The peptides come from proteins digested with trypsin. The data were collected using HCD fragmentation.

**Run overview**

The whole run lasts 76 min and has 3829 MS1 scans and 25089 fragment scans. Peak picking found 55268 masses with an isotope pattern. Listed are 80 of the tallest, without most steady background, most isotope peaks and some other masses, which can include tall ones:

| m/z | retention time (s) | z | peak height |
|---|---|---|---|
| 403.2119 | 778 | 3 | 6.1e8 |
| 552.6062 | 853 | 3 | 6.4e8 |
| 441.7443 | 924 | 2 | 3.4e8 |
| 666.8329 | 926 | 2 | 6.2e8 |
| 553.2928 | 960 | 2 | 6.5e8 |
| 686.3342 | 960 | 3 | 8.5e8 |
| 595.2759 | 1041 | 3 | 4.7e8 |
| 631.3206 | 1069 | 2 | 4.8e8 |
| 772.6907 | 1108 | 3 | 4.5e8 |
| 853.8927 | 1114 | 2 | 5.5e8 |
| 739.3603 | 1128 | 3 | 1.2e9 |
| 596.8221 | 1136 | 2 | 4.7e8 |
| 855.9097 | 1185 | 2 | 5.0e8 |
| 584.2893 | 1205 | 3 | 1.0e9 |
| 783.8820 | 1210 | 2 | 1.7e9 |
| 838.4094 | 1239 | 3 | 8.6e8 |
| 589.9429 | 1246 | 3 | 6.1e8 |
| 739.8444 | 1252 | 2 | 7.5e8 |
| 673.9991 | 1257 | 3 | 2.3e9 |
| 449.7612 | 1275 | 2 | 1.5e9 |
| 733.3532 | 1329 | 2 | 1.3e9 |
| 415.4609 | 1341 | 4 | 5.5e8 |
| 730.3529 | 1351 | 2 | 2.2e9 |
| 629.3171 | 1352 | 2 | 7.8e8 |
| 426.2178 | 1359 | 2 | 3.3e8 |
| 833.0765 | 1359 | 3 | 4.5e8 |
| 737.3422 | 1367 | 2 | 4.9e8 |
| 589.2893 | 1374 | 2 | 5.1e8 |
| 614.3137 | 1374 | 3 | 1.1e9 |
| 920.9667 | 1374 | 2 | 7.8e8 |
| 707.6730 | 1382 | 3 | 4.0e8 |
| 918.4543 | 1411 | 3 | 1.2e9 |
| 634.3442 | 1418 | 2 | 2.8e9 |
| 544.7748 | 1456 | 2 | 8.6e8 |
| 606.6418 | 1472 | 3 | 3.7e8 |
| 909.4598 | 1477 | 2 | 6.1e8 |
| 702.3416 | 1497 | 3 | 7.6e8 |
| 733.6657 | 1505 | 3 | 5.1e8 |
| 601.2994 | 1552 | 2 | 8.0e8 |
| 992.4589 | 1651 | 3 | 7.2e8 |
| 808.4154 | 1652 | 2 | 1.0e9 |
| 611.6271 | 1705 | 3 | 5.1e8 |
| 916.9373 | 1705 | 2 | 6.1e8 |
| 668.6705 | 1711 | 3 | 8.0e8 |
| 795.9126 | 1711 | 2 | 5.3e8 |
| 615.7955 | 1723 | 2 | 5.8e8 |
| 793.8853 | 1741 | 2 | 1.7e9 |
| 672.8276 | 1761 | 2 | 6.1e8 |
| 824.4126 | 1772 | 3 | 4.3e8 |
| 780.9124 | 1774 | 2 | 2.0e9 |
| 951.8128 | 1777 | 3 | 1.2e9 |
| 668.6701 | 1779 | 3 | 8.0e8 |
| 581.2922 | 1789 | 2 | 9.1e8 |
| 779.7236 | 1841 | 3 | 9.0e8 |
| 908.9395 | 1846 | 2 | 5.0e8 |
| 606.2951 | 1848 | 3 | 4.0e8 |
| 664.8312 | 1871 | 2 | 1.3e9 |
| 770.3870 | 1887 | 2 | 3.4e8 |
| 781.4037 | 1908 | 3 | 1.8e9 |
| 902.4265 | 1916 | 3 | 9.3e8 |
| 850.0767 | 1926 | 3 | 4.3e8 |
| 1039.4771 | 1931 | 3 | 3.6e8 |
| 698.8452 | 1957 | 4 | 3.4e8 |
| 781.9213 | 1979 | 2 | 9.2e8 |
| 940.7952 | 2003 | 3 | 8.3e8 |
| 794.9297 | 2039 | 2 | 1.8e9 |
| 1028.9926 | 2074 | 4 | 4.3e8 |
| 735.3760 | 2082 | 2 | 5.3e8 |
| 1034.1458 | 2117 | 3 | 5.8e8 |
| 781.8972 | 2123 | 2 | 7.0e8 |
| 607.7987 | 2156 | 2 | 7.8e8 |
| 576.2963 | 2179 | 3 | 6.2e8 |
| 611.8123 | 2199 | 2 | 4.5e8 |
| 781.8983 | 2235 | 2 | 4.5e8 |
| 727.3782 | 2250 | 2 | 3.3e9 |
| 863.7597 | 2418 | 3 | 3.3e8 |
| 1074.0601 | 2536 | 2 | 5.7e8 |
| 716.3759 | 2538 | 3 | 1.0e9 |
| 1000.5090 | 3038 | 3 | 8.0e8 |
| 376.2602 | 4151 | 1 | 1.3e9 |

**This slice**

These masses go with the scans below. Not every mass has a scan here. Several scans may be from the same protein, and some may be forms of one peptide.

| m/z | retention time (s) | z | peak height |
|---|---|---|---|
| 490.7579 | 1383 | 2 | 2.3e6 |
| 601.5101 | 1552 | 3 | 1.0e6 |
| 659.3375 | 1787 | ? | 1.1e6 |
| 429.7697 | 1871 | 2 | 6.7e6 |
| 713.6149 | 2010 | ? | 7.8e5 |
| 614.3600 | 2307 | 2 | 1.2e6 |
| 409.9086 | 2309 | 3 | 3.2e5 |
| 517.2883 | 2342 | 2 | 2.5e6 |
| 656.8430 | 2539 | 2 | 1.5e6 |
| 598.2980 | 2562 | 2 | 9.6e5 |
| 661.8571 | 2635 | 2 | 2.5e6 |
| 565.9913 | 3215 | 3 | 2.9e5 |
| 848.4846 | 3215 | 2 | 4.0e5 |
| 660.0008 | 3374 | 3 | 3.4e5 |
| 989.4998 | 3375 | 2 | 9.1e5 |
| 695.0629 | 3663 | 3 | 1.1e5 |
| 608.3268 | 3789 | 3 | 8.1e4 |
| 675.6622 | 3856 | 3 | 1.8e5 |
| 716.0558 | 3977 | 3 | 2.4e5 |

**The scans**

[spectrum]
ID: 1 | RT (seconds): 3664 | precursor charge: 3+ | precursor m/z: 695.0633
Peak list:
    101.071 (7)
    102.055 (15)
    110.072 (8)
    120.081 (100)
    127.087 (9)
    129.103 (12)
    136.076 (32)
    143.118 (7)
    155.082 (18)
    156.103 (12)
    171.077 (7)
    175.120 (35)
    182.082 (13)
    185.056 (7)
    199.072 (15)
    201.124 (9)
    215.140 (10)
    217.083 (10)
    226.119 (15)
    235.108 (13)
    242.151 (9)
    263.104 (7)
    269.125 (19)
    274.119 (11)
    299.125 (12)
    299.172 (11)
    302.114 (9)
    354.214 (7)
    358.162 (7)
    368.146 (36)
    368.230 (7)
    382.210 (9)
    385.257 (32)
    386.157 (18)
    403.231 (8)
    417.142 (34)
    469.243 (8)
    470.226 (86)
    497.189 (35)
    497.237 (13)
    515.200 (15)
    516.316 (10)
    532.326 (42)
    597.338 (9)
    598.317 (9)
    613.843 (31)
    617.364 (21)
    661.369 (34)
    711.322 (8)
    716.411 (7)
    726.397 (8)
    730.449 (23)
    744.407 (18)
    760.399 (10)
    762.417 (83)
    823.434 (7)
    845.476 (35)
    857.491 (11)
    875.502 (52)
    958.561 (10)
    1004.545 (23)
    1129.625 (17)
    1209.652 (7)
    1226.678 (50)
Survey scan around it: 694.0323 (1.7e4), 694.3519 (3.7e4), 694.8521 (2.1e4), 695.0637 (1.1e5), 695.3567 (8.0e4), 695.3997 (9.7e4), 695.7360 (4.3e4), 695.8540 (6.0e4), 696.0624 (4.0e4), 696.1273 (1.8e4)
Interpreted peaks: y1 +R 175.120; y3 +LD 403.231; y4 +L 516.316; y5 +T 617.364; y6 +L 730.449; y7 +D 845.476; y8 +L 958.561; y10 +GN 1129.625; y11 +P 1226.678; y11++ 613.843; b2 +IQ 242.151; b3 +G 299.172; b7 597.338; b8 +F 744.407; b9 +I 857.491; y11-NH3 1209.652; b8-H2O 726.397; a8 716.411; internal PGN 269.125; internal IPGN 382.210; internal PGNLD 497.237; imm Q 101.071; imm F 120.081
Peptide call: IQGIGAGFIPGNLDLTLLDR
Confidence: 99%
Other candidates: -

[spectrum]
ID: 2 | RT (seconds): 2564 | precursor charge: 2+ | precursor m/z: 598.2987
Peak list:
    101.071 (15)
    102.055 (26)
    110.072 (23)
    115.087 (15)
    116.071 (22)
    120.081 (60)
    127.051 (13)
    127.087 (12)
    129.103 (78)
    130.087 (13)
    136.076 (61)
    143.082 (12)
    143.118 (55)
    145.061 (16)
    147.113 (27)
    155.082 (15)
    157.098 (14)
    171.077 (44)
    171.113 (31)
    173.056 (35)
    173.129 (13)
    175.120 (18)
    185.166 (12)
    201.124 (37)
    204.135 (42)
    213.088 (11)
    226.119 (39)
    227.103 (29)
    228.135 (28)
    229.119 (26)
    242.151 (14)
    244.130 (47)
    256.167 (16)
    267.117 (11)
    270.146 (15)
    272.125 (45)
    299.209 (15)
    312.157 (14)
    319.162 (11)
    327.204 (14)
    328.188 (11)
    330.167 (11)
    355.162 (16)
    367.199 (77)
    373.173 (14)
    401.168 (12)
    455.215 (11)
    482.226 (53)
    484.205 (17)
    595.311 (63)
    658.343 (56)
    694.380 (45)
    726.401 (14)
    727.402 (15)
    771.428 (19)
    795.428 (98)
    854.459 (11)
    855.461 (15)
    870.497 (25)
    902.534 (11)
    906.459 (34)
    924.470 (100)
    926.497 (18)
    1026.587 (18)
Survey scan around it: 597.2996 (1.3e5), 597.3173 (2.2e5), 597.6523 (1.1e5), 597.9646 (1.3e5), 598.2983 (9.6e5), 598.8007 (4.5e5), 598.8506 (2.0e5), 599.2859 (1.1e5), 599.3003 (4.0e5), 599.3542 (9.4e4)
Interpreted peaks: y1 +K 147.113; y2 +G 204.135; y3 +Y 367.199; y4 +D 482.226; y5 +L 595.311; y6 +V 694.380; y7 +T 795.428; y8 +E 924.470; b2 +N(deam)G 173.056; b3 +V 272.125; b4 +E 401.168; y1-H2O 129.103; y1-NH3 130.087; y8-H2O 906.459; b5-H2O 484.205; a2 145.061; a3 244.130; a4 373.173; internal GV 157.098; internal TV-CO 173.129; internal TV 201.124; internal VE 229.119; internal VET-H2O 312.157; internal VLD 328.188; internal VET 330.167; imm E 102.055; imm Y 136.076
Peptide call: N(deam)GVETVLDYGK
Confidence: 98%
Other candidates: -

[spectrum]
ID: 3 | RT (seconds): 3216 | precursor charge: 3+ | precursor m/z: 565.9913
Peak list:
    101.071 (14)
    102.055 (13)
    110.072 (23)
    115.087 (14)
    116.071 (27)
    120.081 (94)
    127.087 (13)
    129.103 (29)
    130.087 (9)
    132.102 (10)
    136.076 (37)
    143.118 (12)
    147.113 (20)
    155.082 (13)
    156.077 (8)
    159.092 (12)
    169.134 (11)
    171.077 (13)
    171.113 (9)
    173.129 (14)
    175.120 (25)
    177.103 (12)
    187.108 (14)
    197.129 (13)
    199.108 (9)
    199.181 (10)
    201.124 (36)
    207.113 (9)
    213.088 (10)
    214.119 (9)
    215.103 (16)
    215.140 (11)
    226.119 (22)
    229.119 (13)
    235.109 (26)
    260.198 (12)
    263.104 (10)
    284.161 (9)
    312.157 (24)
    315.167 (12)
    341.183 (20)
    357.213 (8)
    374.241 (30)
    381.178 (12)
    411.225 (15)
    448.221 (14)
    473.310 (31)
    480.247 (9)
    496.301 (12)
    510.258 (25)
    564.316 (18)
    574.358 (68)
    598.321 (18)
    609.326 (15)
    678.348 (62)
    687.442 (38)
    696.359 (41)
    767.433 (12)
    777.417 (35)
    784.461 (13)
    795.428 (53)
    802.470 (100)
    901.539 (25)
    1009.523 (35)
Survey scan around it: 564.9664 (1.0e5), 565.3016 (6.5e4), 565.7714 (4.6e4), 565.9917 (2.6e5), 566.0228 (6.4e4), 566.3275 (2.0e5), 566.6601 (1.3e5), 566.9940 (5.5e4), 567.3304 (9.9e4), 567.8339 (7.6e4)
Interpreted peaks: y1 +K 147.113; y2 +L 260.198; y3 +N 374.241; y4 +V 473.310; y5 +T 574.358; y6 +L 687.442; y7 +D 802.470; y8 +V 901.539; b2 +VP 197.129; b5 +TPD 510.258; b6 +V 609.326; b7 +S 696.359; b8 +V 795.428; b10 +VD 1009.523; y1-H2O 129.103; y1-NH3 130.087; y3-NH3 357.213; y7-H2O 784.461; b7-H2O 678.348; b8-H2O 777.417; a2 169.134; a8 767.433; internal PT-CO 171.113; internal TV-CO 173.129; internal VS 187.108; internal PT 199.108; internal TV 201.124; internal PD 213.088; internal VN 214.119; internal DV 215.103; internal LT 215.140; internal DL 229.119; internal PDV 312.157; internal TVN 315.167
Peptide call: VPTPDVSVVDLTVNLK
Confidence: 99%
Other candidates: -

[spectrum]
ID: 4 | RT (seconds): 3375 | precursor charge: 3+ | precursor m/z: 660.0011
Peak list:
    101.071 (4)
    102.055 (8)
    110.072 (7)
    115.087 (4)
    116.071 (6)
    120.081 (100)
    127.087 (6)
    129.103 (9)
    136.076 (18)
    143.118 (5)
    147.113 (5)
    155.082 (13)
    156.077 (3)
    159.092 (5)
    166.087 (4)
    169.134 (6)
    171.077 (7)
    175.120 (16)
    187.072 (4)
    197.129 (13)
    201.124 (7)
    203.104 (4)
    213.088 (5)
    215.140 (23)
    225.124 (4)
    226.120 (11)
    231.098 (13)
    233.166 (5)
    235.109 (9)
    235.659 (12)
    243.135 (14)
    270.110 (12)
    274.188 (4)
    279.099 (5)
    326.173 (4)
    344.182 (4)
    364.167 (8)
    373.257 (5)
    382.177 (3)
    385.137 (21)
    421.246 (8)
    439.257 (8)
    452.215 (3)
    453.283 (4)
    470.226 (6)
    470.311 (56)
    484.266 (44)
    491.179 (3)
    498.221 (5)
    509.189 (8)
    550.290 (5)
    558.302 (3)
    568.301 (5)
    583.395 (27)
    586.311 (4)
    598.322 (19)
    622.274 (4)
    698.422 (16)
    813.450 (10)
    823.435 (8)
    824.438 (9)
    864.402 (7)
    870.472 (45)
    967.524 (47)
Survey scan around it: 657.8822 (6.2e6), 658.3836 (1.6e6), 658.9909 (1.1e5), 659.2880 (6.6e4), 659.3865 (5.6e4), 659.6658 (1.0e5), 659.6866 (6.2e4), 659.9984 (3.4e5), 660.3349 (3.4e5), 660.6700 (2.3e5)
Interpreted peaks: y1 +R 175.120; y2 +V 274.188; y3 +V 373.257; y4 +P 470.311; y4++ 235.659; y5 +L 583.395; y6 +D 698.422; y7 +D 813.450; y8 +G 870.472; y9 +P 967.524; y9++ 484.266; b2 +EL 243.135; b5 +LTE 586.311; b7 +YD 864.402; y4-NH3 453.283; b2-H2O 225.124; b4-H2O 439.257; b5-H2O 568.301; a1 102.055; a2 215.140; internal PG-CO 127.087; internal PG 155.082; internal PV-CO 169.134; internal PV 197.129; internal TE-CO 203.104; internal TE-H2O 213.088; internal TE 231.098; internal PGD 270.110; internal YD 279.099; internal DLP 326.173; internal LTE 344.182; internal PGDD 385.137; internal PGDDL 498.221; internal TEYD 509.189; imm F 120.081; imm Y 136.076
Peptide call: ELLTEYDFPGDDLPVVR
Confidence: 98%
Other candidates: -

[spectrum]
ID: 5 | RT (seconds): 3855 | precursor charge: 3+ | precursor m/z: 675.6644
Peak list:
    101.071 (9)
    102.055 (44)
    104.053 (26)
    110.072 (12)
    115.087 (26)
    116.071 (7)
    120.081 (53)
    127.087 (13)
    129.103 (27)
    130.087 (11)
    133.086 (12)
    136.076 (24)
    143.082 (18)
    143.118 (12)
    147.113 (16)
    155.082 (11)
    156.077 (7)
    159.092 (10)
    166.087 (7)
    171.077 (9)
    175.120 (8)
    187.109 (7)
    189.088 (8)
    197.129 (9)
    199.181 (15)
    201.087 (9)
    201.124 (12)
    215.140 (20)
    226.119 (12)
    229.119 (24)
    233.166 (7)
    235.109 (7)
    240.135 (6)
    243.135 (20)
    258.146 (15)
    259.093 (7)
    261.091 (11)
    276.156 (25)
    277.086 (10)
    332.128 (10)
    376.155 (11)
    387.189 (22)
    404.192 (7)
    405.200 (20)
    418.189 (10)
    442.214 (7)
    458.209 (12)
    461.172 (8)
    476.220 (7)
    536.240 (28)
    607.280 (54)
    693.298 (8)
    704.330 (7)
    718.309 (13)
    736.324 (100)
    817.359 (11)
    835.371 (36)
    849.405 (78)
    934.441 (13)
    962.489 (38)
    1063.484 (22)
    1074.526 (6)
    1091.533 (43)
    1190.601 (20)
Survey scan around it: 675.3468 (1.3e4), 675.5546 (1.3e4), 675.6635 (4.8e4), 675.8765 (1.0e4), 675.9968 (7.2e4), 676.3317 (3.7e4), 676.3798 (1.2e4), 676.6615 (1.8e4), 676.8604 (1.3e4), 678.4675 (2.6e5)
Interpreted peaks: y1 +K 147.113; y2 +E 276.156; y3 +E 405.200; y4 +M 536.240; y5 +A 607.280; y6 +E 736.324; y7 +I 849.405; y8 +L 962.489; y9 +E 1091.533; y10 +V 1190.601; b5 476.220; b8 +MEV 835.371; b9 +V 934.441; b10 +E 1063.484; y1-H2O 129.103; y1-NH3 130.087; y2-H2O 258.146; y3-H2O 387.189; y6-H2O 718.309; b5-H2O 458.209; b8-H2O 817.359; internal SV 187.109; internal EA 201.087; internal EV-CO 201.124; internal EL-CO 215.140; internal EV 229.119; internal EL 243.135; internal EE 259.093; internal ME 261.091; internal EAM 332.128; internal EAME 461.172; imm E 102.055; imm M 104.053
Peptide call: ASMSVMEVVELIEAMEEK
Confidence: 99%
Other candidates: -

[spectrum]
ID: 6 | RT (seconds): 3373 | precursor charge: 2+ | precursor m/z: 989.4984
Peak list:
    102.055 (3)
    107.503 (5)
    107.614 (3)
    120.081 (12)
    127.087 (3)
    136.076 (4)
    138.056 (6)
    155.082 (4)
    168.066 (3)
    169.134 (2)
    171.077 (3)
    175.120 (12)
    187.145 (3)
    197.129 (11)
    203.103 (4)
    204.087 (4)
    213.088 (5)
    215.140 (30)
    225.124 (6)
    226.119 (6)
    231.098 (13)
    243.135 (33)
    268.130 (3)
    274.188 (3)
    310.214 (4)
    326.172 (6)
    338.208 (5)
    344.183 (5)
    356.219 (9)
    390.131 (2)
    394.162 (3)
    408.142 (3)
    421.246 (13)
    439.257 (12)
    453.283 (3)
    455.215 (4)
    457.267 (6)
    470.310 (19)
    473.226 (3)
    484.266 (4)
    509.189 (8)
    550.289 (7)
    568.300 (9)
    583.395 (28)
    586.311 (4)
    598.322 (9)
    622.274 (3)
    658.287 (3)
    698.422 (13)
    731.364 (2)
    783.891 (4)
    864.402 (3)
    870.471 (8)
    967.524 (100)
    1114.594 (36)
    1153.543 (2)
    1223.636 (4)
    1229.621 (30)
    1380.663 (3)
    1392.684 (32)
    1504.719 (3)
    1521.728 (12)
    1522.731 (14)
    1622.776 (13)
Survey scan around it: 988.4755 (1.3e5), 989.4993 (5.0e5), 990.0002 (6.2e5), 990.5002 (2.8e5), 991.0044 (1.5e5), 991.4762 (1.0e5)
The same neutral mass as scan 4, in a different charge state and at about the same time. Recurring here: that scan's y1, y2, y4, y5, y6, y8, y9 and y9++.
Interpreted peaks: y1 +R 175.120; y2 +V 274.188; y4 +PV 470.310; y5 +L 583.395; y6 +D 698.422; y8 +GD 870.471; y9 +P 967.524; y9++ 484.266; y10 +F 1114.594; y11 +D 1229.621; y12 +Y 1392.684; y13 +E 1521.728; y14 +T 1622.776; b2 +EL 243.135; b3 +L 356.219; b4 +T 457.267; b5 +E 586.311; b7 +YD 864.402; y4-NH3 453.283; b2-H2O 225.124; b3-H2O 338.208; b4-H2O 439.257; b5-H2O 568.300; b6-H2O 731.364; a1 102.055; a2 215.140; internal PG-CO 127.087; internal PG 155.082; internal PV-CO 169.134; internal PV 197.129; internal TE-CO 203.103; internal TE-H2O 213.088; internal TE 231.098; internal LPV 310.214; internal DLP 326.172; internal LTE 344.183; internal EYD-H2O 390.131; internal TEY 394.162; internal EYD 408.142; internal TEYD 509.189; imm F 120.081; imm Y 136.076; y13 iso1 1522.731
Peptide call: ELLTEYDFPGDDLPVVR
Confidence: 99%
Other candidates: -

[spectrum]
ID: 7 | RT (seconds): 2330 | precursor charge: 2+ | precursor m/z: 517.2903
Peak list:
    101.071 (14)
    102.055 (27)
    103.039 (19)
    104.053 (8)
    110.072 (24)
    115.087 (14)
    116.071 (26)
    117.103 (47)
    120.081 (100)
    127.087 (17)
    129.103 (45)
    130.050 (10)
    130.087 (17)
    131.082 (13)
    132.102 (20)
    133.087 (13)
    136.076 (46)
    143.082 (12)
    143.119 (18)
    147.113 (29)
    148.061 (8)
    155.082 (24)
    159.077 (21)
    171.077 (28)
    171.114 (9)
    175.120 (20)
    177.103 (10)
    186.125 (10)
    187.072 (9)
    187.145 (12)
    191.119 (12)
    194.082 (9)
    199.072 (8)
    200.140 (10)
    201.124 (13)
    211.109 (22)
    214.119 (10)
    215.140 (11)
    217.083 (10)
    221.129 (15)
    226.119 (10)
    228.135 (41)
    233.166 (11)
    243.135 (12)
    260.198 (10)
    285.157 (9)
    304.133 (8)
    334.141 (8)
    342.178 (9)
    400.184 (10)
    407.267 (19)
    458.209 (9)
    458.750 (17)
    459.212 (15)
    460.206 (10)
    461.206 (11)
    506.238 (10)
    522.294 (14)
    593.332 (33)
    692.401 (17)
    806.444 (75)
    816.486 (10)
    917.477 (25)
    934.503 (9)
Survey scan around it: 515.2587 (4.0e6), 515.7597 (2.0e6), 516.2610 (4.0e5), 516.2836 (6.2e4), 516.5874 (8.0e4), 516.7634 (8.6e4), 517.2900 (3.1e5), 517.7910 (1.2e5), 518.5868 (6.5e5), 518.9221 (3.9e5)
Interpreted peaks: y1 +K 147.113; y2 +L 260.198; y3 +F 407.267; y4 +D 522.294; y5 +A 593.332; y6 +V 692.401; y7 +N 806.444; y8 +Q 934.503; b2 +VQ 228.135; b3 +N 342.178; y1-H2O 129.103; y1-NH3 130.087; y8-NH3 917.477; y8-H2O++ 458.750; b2-NH3 211.109; a2 200.140; internal NVA 285.157; internal ADF 334.141; internal NVAD 400.184; imm Q 101.071; imm F 120.081
Peptide call: VQNVADFLK
Confidence: 99%
Other candidates: -

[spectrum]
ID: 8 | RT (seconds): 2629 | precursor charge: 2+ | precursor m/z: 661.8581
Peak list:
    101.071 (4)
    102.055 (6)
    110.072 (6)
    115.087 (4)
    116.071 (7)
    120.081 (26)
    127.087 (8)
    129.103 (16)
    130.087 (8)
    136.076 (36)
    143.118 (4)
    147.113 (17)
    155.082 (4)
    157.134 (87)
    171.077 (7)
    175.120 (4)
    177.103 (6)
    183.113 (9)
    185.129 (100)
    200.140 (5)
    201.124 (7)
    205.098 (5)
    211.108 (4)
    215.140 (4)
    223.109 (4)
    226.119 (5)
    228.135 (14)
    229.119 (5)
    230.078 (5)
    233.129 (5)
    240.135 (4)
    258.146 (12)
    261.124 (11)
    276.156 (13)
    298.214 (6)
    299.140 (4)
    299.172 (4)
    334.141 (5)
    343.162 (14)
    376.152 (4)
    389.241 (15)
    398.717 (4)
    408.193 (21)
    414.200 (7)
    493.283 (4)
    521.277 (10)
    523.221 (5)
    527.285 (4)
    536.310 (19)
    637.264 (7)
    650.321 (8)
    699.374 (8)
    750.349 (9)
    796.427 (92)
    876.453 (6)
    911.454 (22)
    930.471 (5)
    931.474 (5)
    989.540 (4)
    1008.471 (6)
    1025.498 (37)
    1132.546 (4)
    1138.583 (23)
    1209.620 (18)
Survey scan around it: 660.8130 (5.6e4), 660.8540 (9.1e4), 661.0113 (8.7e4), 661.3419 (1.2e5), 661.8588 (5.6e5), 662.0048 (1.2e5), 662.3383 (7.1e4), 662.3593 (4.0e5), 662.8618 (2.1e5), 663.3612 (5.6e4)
Interpreted peaks: y1 +K 147.113; y2 +E 276.156; y3 +I 389.241; y4 +F 536.310; y5 +Y 699.374; y6 +P 796.427; y6++ 398.717; y7 +D 911.454; y8 +N 1025.498; y9 +L 1138.583; y10 +A 1209.620; b2 +IA 185.129; b3 +L 298.214; b5 +ND 527.285; y1-H2O 129.103; y1-NH3 130.087; y2-H2O 258.146; y8-NH3 1008.471; a2 157.134; internal LN-CO 200.140; internal LN 228.135; internal ND 230.078; internal PY-CO 233.129; internal PY 261.124; internal ALN 299.172; internal LND 343.162; internal DPY 376.152; internal PYF 408.193; internal ALND 414.200; internal PYFI 521.277; internal DPYF 523.221; internal PYFIE 650.321; imm E 102.055; imm F 120.081; imm Y 136.076
Peptide call: IALNDPYFIEK
Confidence: 99%
Other candidates: -

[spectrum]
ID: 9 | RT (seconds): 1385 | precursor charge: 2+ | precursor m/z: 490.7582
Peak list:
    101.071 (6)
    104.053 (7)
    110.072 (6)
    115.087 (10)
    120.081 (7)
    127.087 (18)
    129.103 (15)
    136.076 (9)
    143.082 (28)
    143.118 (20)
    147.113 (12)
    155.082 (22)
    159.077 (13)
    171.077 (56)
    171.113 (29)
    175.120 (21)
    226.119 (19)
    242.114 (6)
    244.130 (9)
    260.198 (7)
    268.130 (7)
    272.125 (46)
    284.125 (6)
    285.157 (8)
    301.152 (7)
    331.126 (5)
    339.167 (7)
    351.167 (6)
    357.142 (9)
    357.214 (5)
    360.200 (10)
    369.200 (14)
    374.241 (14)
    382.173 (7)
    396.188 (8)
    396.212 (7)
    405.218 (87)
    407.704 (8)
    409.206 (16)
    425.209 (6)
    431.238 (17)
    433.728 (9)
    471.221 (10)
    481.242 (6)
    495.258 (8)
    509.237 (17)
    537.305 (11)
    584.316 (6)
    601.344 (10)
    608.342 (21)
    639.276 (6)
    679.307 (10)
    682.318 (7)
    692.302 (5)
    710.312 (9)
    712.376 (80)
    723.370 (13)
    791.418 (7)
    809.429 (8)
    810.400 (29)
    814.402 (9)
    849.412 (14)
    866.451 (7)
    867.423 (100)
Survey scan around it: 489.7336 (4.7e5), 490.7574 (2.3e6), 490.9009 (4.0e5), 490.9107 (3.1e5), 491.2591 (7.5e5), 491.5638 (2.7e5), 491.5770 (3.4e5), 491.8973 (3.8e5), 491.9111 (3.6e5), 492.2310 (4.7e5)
Interpreted peaks: y1 +K 147.113; y2 +L 260.198; y3 +N 374.241; y4 +Y 537.305; y5 +A 608.342; y6 +D 723.370; y7 +S 810.400; y8 +G 867.423; b2 +IG 171.113; y1-H2O 129.103; y3-NH3 357.214; y8-H2O 849.412; y8-H2O++ 425.209; a2 143.118; internal GSDA 331.126; imm Y 136.076
Peptide call: IGSDAYNLK
Confidence: 99%
Other candidates: -

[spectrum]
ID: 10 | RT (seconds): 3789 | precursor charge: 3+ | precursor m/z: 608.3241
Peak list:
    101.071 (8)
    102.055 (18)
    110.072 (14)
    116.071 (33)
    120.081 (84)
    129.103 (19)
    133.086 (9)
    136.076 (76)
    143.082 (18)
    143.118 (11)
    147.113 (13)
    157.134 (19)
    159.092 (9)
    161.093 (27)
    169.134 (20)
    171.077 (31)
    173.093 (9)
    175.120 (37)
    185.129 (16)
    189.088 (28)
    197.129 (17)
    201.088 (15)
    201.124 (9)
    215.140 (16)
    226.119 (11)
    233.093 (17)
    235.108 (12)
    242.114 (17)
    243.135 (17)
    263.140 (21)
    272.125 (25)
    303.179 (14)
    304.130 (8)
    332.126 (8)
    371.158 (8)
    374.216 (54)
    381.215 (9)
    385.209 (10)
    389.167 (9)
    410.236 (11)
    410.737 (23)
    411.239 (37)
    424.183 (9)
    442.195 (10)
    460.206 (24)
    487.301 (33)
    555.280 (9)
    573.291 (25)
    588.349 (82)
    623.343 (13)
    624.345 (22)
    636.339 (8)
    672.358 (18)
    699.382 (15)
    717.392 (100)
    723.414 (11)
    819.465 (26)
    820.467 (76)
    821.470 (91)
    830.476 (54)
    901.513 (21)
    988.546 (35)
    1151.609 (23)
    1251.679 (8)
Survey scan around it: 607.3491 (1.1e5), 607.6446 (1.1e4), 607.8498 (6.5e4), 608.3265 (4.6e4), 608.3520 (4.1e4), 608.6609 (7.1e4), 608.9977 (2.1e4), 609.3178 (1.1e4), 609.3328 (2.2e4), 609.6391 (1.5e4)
Interpreted peaks: y1 +R 175.120; y2 +Q 303.179; y3 +A 374.216; y4 +L 487.301; y5 +T 588.349; y6 +E 717.392; y7 +L 830.476; y8 +A 901.513; y9 +S 988.546; y10 +Y 1151.609; b2 +ST 189.088; b4 +AE 389.167; b5 +A 460.206; b6 +I 573.291; b7 +V 672.358; y6-H2O 699.382; b2-H2O 171.077; b3-H2O 242.114; b4-H2O 371.158; b5-H2O 442.195; b6-H2O 555.280; a2 161.093; internal AI-CO 157.134; internal TA 173.093; internal AI 185.129; internal TL-H2O 197.129; internal AE 201.088; internal TL 215.140; internal LE 243.135; internal VY 263.140; internal AEA 272.125; internal AEAI 385.209; imm Q 101.071; imm E 102.055; imm Y 136.076
Peptide call: STAEAIVYSALETLAQR
Confidence: 99%
Other candidates: -

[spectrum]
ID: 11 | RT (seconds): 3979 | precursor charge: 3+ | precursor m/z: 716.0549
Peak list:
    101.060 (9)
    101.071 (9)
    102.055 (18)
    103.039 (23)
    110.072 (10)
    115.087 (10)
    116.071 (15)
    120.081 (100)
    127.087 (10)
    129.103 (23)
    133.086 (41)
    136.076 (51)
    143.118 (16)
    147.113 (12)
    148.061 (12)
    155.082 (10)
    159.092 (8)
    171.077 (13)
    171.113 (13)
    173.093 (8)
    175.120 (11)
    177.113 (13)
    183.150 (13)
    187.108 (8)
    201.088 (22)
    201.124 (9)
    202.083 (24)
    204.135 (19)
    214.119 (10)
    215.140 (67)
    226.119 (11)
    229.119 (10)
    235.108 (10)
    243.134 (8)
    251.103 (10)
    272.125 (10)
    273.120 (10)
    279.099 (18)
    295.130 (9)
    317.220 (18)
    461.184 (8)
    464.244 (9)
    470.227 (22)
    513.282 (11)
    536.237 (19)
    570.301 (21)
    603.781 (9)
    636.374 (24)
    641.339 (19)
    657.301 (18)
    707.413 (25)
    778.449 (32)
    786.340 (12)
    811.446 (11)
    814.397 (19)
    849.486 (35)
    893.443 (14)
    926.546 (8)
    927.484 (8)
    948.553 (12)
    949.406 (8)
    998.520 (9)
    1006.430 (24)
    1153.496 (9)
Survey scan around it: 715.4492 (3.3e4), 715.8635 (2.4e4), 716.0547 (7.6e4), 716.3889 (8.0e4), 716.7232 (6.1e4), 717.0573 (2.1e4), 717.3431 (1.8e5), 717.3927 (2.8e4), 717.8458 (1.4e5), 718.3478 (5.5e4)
Interpreted peaks: y1 +K 147.113; y2 +G 204.135; y3 +L 317.220; y6 +GYV 636.374; y7 +A 707.413; y8 +A 778.449; y9 +A 849.486; y10 +V 948.553; b2 +SN 202.083; b3 +A 273.120; b8 814.397; b9 +I 927.484; b10 +A 998.520; y1-H2O 129.103; y2-NH3 187.108; internal AAA 214.119; internal AEA 272.125; imm E 102.055; imm Y 136.076
Peptide call: SNAEALEVIAEAVAAAGYVLGK
Confidence: 99%
Other candidates: -

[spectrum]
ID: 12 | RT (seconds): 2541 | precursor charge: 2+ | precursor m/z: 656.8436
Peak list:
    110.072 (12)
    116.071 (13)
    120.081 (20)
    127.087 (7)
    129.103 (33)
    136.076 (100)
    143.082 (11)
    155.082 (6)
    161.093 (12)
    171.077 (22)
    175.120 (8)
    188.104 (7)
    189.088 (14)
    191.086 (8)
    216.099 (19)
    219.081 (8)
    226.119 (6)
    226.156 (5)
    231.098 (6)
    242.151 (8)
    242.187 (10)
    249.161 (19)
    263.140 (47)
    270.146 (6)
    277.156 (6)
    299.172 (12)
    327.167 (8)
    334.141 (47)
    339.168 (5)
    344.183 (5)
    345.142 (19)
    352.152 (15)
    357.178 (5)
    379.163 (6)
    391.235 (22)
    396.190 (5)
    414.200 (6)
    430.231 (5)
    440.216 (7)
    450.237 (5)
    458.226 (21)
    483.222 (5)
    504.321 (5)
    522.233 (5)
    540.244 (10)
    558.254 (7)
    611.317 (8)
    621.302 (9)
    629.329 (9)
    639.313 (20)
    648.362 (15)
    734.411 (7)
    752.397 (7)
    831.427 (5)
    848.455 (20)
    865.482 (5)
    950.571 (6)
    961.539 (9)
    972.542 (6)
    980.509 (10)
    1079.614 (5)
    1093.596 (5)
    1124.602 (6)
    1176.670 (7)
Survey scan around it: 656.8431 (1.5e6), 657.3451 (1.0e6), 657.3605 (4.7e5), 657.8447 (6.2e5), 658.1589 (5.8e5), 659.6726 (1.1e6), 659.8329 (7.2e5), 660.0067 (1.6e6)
Interpreted peaks: y2 +PF 263.140; y3 +K 391.235; y4 +I 504.321; y6 +TE 734.411; y7 +N 848.455; y8 +I 961.539; y9 +Y 1124.602; b2 +ST 189.088; b3 +Y 352.152; y7-NH3 831.427; b2-H2O 171.077; b3-H2O 334.141; a2 161.093; internal NT-CO 188.104; internal NT 216.099; internal KP 226.156; internal TE 231.098; internal IK 242.187; internal YI-CO 249.161; internal YI 277.156; internal TEI 344.183; internal NTE 345.142; internal INTE 458.226; imm F 120.081; imm Y 136.076
Peptide call: STYINTEIKPF
Confidence: 99%
Other candidates: -

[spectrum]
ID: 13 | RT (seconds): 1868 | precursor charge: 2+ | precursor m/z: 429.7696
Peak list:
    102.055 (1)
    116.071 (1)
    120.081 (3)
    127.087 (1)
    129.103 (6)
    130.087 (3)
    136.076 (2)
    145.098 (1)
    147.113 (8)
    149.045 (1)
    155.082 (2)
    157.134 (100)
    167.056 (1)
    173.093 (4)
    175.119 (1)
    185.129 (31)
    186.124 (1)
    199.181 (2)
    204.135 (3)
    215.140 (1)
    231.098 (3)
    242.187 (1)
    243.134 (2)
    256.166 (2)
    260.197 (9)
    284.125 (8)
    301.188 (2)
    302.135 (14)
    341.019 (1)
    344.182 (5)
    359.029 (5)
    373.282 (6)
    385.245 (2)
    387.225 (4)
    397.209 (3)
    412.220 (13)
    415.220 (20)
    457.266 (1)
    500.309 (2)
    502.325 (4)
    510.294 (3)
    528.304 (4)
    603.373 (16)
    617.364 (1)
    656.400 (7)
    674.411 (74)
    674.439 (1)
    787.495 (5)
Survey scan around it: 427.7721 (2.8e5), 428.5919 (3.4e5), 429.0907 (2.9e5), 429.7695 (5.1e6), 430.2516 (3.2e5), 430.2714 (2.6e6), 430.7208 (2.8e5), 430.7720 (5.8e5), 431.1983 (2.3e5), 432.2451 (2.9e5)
Interpreted peaks: y1 +K 147.113; y2 +L 260.197; y3 +L 373.282; b2 +TE 231.098; b3 +A 302.135; b4 +I 415.220; y1-H2O 129.103; y1-NH3 130.087; y2-H2O 242.187; b3-H2O 284.125; b4-H2O 397.209; a4 387.225; imm E 102.055
Peptide call: TEAIALLK
Confidence: 99%
Other candidates: -

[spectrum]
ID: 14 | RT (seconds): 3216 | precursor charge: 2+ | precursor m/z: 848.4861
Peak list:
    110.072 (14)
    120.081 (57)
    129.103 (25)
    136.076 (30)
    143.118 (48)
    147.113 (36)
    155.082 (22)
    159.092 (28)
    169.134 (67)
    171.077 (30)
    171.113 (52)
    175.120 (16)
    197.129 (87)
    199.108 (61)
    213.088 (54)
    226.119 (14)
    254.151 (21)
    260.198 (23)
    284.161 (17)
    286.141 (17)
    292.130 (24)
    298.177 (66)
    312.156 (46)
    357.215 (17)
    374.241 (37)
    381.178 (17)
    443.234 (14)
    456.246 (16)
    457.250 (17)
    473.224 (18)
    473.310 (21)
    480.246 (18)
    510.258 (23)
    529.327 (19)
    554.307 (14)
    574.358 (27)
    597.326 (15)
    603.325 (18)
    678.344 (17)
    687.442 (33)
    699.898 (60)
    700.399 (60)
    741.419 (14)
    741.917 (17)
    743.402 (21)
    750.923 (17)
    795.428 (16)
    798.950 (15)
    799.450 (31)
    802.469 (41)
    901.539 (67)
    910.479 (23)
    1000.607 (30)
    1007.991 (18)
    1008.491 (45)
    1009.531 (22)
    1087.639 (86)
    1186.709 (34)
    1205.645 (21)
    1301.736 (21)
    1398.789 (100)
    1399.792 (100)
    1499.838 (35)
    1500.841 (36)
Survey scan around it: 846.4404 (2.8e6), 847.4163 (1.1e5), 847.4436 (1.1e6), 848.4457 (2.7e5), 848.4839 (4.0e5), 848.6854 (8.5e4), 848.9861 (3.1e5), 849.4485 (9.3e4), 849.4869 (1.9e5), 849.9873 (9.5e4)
Same neutral mass as scan 3, in a different charge state and at about the same time. Recurring here: that scan's y1, y2, y3, y4, y5, y6, y7 and y8.
Interpreted peaks: y1 +K 147.113; y2 +L 260.198; y3 +N 374.241; y4 +V 473.310; y5 +T 574.358; y6 +L 687.442; y7 +D 802.469; y8 +V 901.539; y9 +V 1000.607; y10 +S 1087.639; y11 +V 1186.709; y12 +D 1301.736; y13 +P 1398.789; y13++ 699.898; y14 +T 1499.838; y15++ +P 798.950; b2 +VP 197.129; b3 +T 298.177; b5 +PD 510.258; b8 +VSV 795.428; b10 +VD 1009.531; y1-H2O 129.103; y3-NH3 357.215; y14-H2O++ 741.419; b7-H2O 678.344; b12-H2O 1205.645; a2 169.134; internal PT-CO 171.113; internal PT 199.108; internal PD 213.088; internal PDV 312.156; internal PDVSVV 597.326; y13++ iso1 700.399; y14-H2O++ iso1 741.917; y13 iso1 1399.792; y14 iso1 1500.841
Peptide call: VPTPDVSVVDLTVNLK
Confidence: 99%
Other candidates: -

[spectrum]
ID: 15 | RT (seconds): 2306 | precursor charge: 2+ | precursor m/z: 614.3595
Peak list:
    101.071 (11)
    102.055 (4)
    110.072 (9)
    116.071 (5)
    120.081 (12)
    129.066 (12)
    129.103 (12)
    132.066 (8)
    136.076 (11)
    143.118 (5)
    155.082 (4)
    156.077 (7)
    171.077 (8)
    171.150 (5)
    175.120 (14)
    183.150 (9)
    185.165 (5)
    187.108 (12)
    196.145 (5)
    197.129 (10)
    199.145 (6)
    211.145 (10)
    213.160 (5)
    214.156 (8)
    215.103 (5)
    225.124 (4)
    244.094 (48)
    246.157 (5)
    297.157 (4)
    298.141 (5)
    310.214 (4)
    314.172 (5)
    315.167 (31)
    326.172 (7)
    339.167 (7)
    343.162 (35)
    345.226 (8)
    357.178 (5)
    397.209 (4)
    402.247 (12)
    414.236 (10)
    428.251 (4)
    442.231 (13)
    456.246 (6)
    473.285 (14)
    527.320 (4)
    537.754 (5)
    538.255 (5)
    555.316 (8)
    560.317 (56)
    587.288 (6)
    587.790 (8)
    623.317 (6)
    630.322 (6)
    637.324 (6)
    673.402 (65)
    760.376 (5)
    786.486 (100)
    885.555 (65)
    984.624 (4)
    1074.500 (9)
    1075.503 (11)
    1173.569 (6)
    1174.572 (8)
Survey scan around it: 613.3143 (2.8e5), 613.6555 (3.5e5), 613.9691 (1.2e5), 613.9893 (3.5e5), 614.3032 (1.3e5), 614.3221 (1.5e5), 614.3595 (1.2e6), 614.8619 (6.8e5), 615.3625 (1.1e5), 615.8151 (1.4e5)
Interpreted peaks: y1 +R 175.120; y2 +A 246.157; y3 +V 345.226; y4 +G 402.247; y5 +A 473.285; y6 +S 560.317; y7 +I 673.402; y8 +L 786.486; y9 +V 885.555; y10 +V 984.624; b2 +GA 129.066; b3 +D 244.094; b4 +V 343.162; b5 +V 442.231; b6 +L 555.316; a2 101.071; a4 315.167; a5 414.236; a6 527.320; internal VV-CO 171.150; internal VL-CO 185.165; internal DV-CO 187.108; internal VV 199.145; internal VL 213.160; internal DV 215.103; internal DVV 314.172
Peptide call: GADVVLISAGVAR
Confidence: 99%
Other candidates: -

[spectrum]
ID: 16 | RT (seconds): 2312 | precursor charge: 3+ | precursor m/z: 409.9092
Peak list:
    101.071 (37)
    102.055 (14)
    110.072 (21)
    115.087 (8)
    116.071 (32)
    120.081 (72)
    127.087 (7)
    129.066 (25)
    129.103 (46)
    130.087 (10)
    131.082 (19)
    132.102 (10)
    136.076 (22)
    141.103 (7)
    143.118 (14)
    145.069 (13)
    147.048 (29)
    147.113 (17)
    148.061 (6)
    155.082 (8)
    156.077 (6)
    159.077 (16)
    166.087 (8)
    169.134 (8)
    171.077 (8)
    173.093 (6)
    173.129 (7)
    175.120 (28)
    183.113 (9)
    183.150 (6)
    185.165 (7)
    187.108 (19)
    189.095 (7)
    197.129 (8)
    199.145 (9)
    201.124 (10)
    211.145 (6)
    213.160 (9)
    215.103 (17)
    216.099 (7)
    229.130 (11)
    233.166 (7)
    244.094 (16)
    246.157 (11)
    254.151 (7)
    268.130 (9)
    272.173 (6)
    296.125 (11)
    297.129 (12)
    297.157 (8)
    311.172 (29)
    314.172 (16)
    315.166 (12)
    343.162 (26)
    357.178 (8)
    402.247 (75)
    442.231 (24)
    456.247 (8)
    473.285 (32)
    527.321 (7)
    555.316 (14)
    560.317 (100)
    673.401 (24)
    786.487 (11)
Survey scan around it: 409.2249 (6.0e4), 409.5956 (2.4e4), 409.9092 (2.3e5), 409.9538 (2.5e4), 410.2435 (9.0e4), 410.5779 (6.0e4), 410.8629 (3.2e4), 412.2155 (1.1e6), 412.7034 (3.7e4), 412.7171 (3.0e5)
Same neutral mass as scan 15, in a different charge state and at about the same time. The peaks in common include that scan's b6, y1, y2, y4, y5, y6, y7 and y8.
Interpreted peaks: y1 +R 175.120; y2 +A 246.157; y4 +GV 402.247; y5 +A 473.285; y6 +S 560.317; y7 +I 673.401; y8 +L 786.487; b2 +GA 129.066; b3 +D 244.094; b4 +V 343.162; b5 +V 442.231; b6 +L 555.316; y2-NH3 229.130; a2 101.071; a3 216.099; a4 315.166; a6 527.321; internal DVV 314.172
Peptide call: GADVVLISAGVAR
Confidence: 99%
Other candidates: -

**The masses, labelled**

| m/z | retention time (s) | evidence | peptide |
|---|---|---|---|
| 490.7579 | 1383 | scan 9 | IGSDAYNLK |
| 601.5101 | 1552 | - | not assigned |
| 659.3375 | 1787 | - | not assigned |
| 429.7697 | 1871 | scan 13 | TEAIALLK |
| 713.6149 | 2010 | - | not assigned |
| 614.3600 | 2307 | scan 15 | GADVVLISAGVAR |
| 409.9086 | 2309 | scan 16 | GADVVLISAGVAR |
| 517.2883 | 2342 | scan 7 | VQNVADFLK |
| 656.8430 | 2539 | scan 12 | STYINTEIKPF |
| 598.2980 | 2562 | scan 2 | N(deam)GVETVLDYGK |
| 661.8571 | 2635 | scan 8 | IALNDPYFIEK |
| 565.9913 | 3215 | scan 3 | VPTPDVSVVDLTVNLK |
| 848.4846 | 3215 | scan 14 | VPTPDVSVVDLTVNLK |
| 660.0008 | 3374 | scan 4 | ELLTEYDFPGDDLPVVR |
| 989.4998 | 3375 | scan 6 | ELLTEYDFPGDDLPVVR |
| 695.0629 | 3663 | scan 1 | IQGIGAGFIPGNLDLTLLDR |
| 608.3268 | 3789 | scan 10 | STAEAIVYSALETLAQR |
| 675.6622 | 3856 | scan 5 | ASMSVMEVVELIEAMEEK |
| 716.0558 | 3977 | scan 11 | SNAEALEVIAEAVAAAGYVLGK |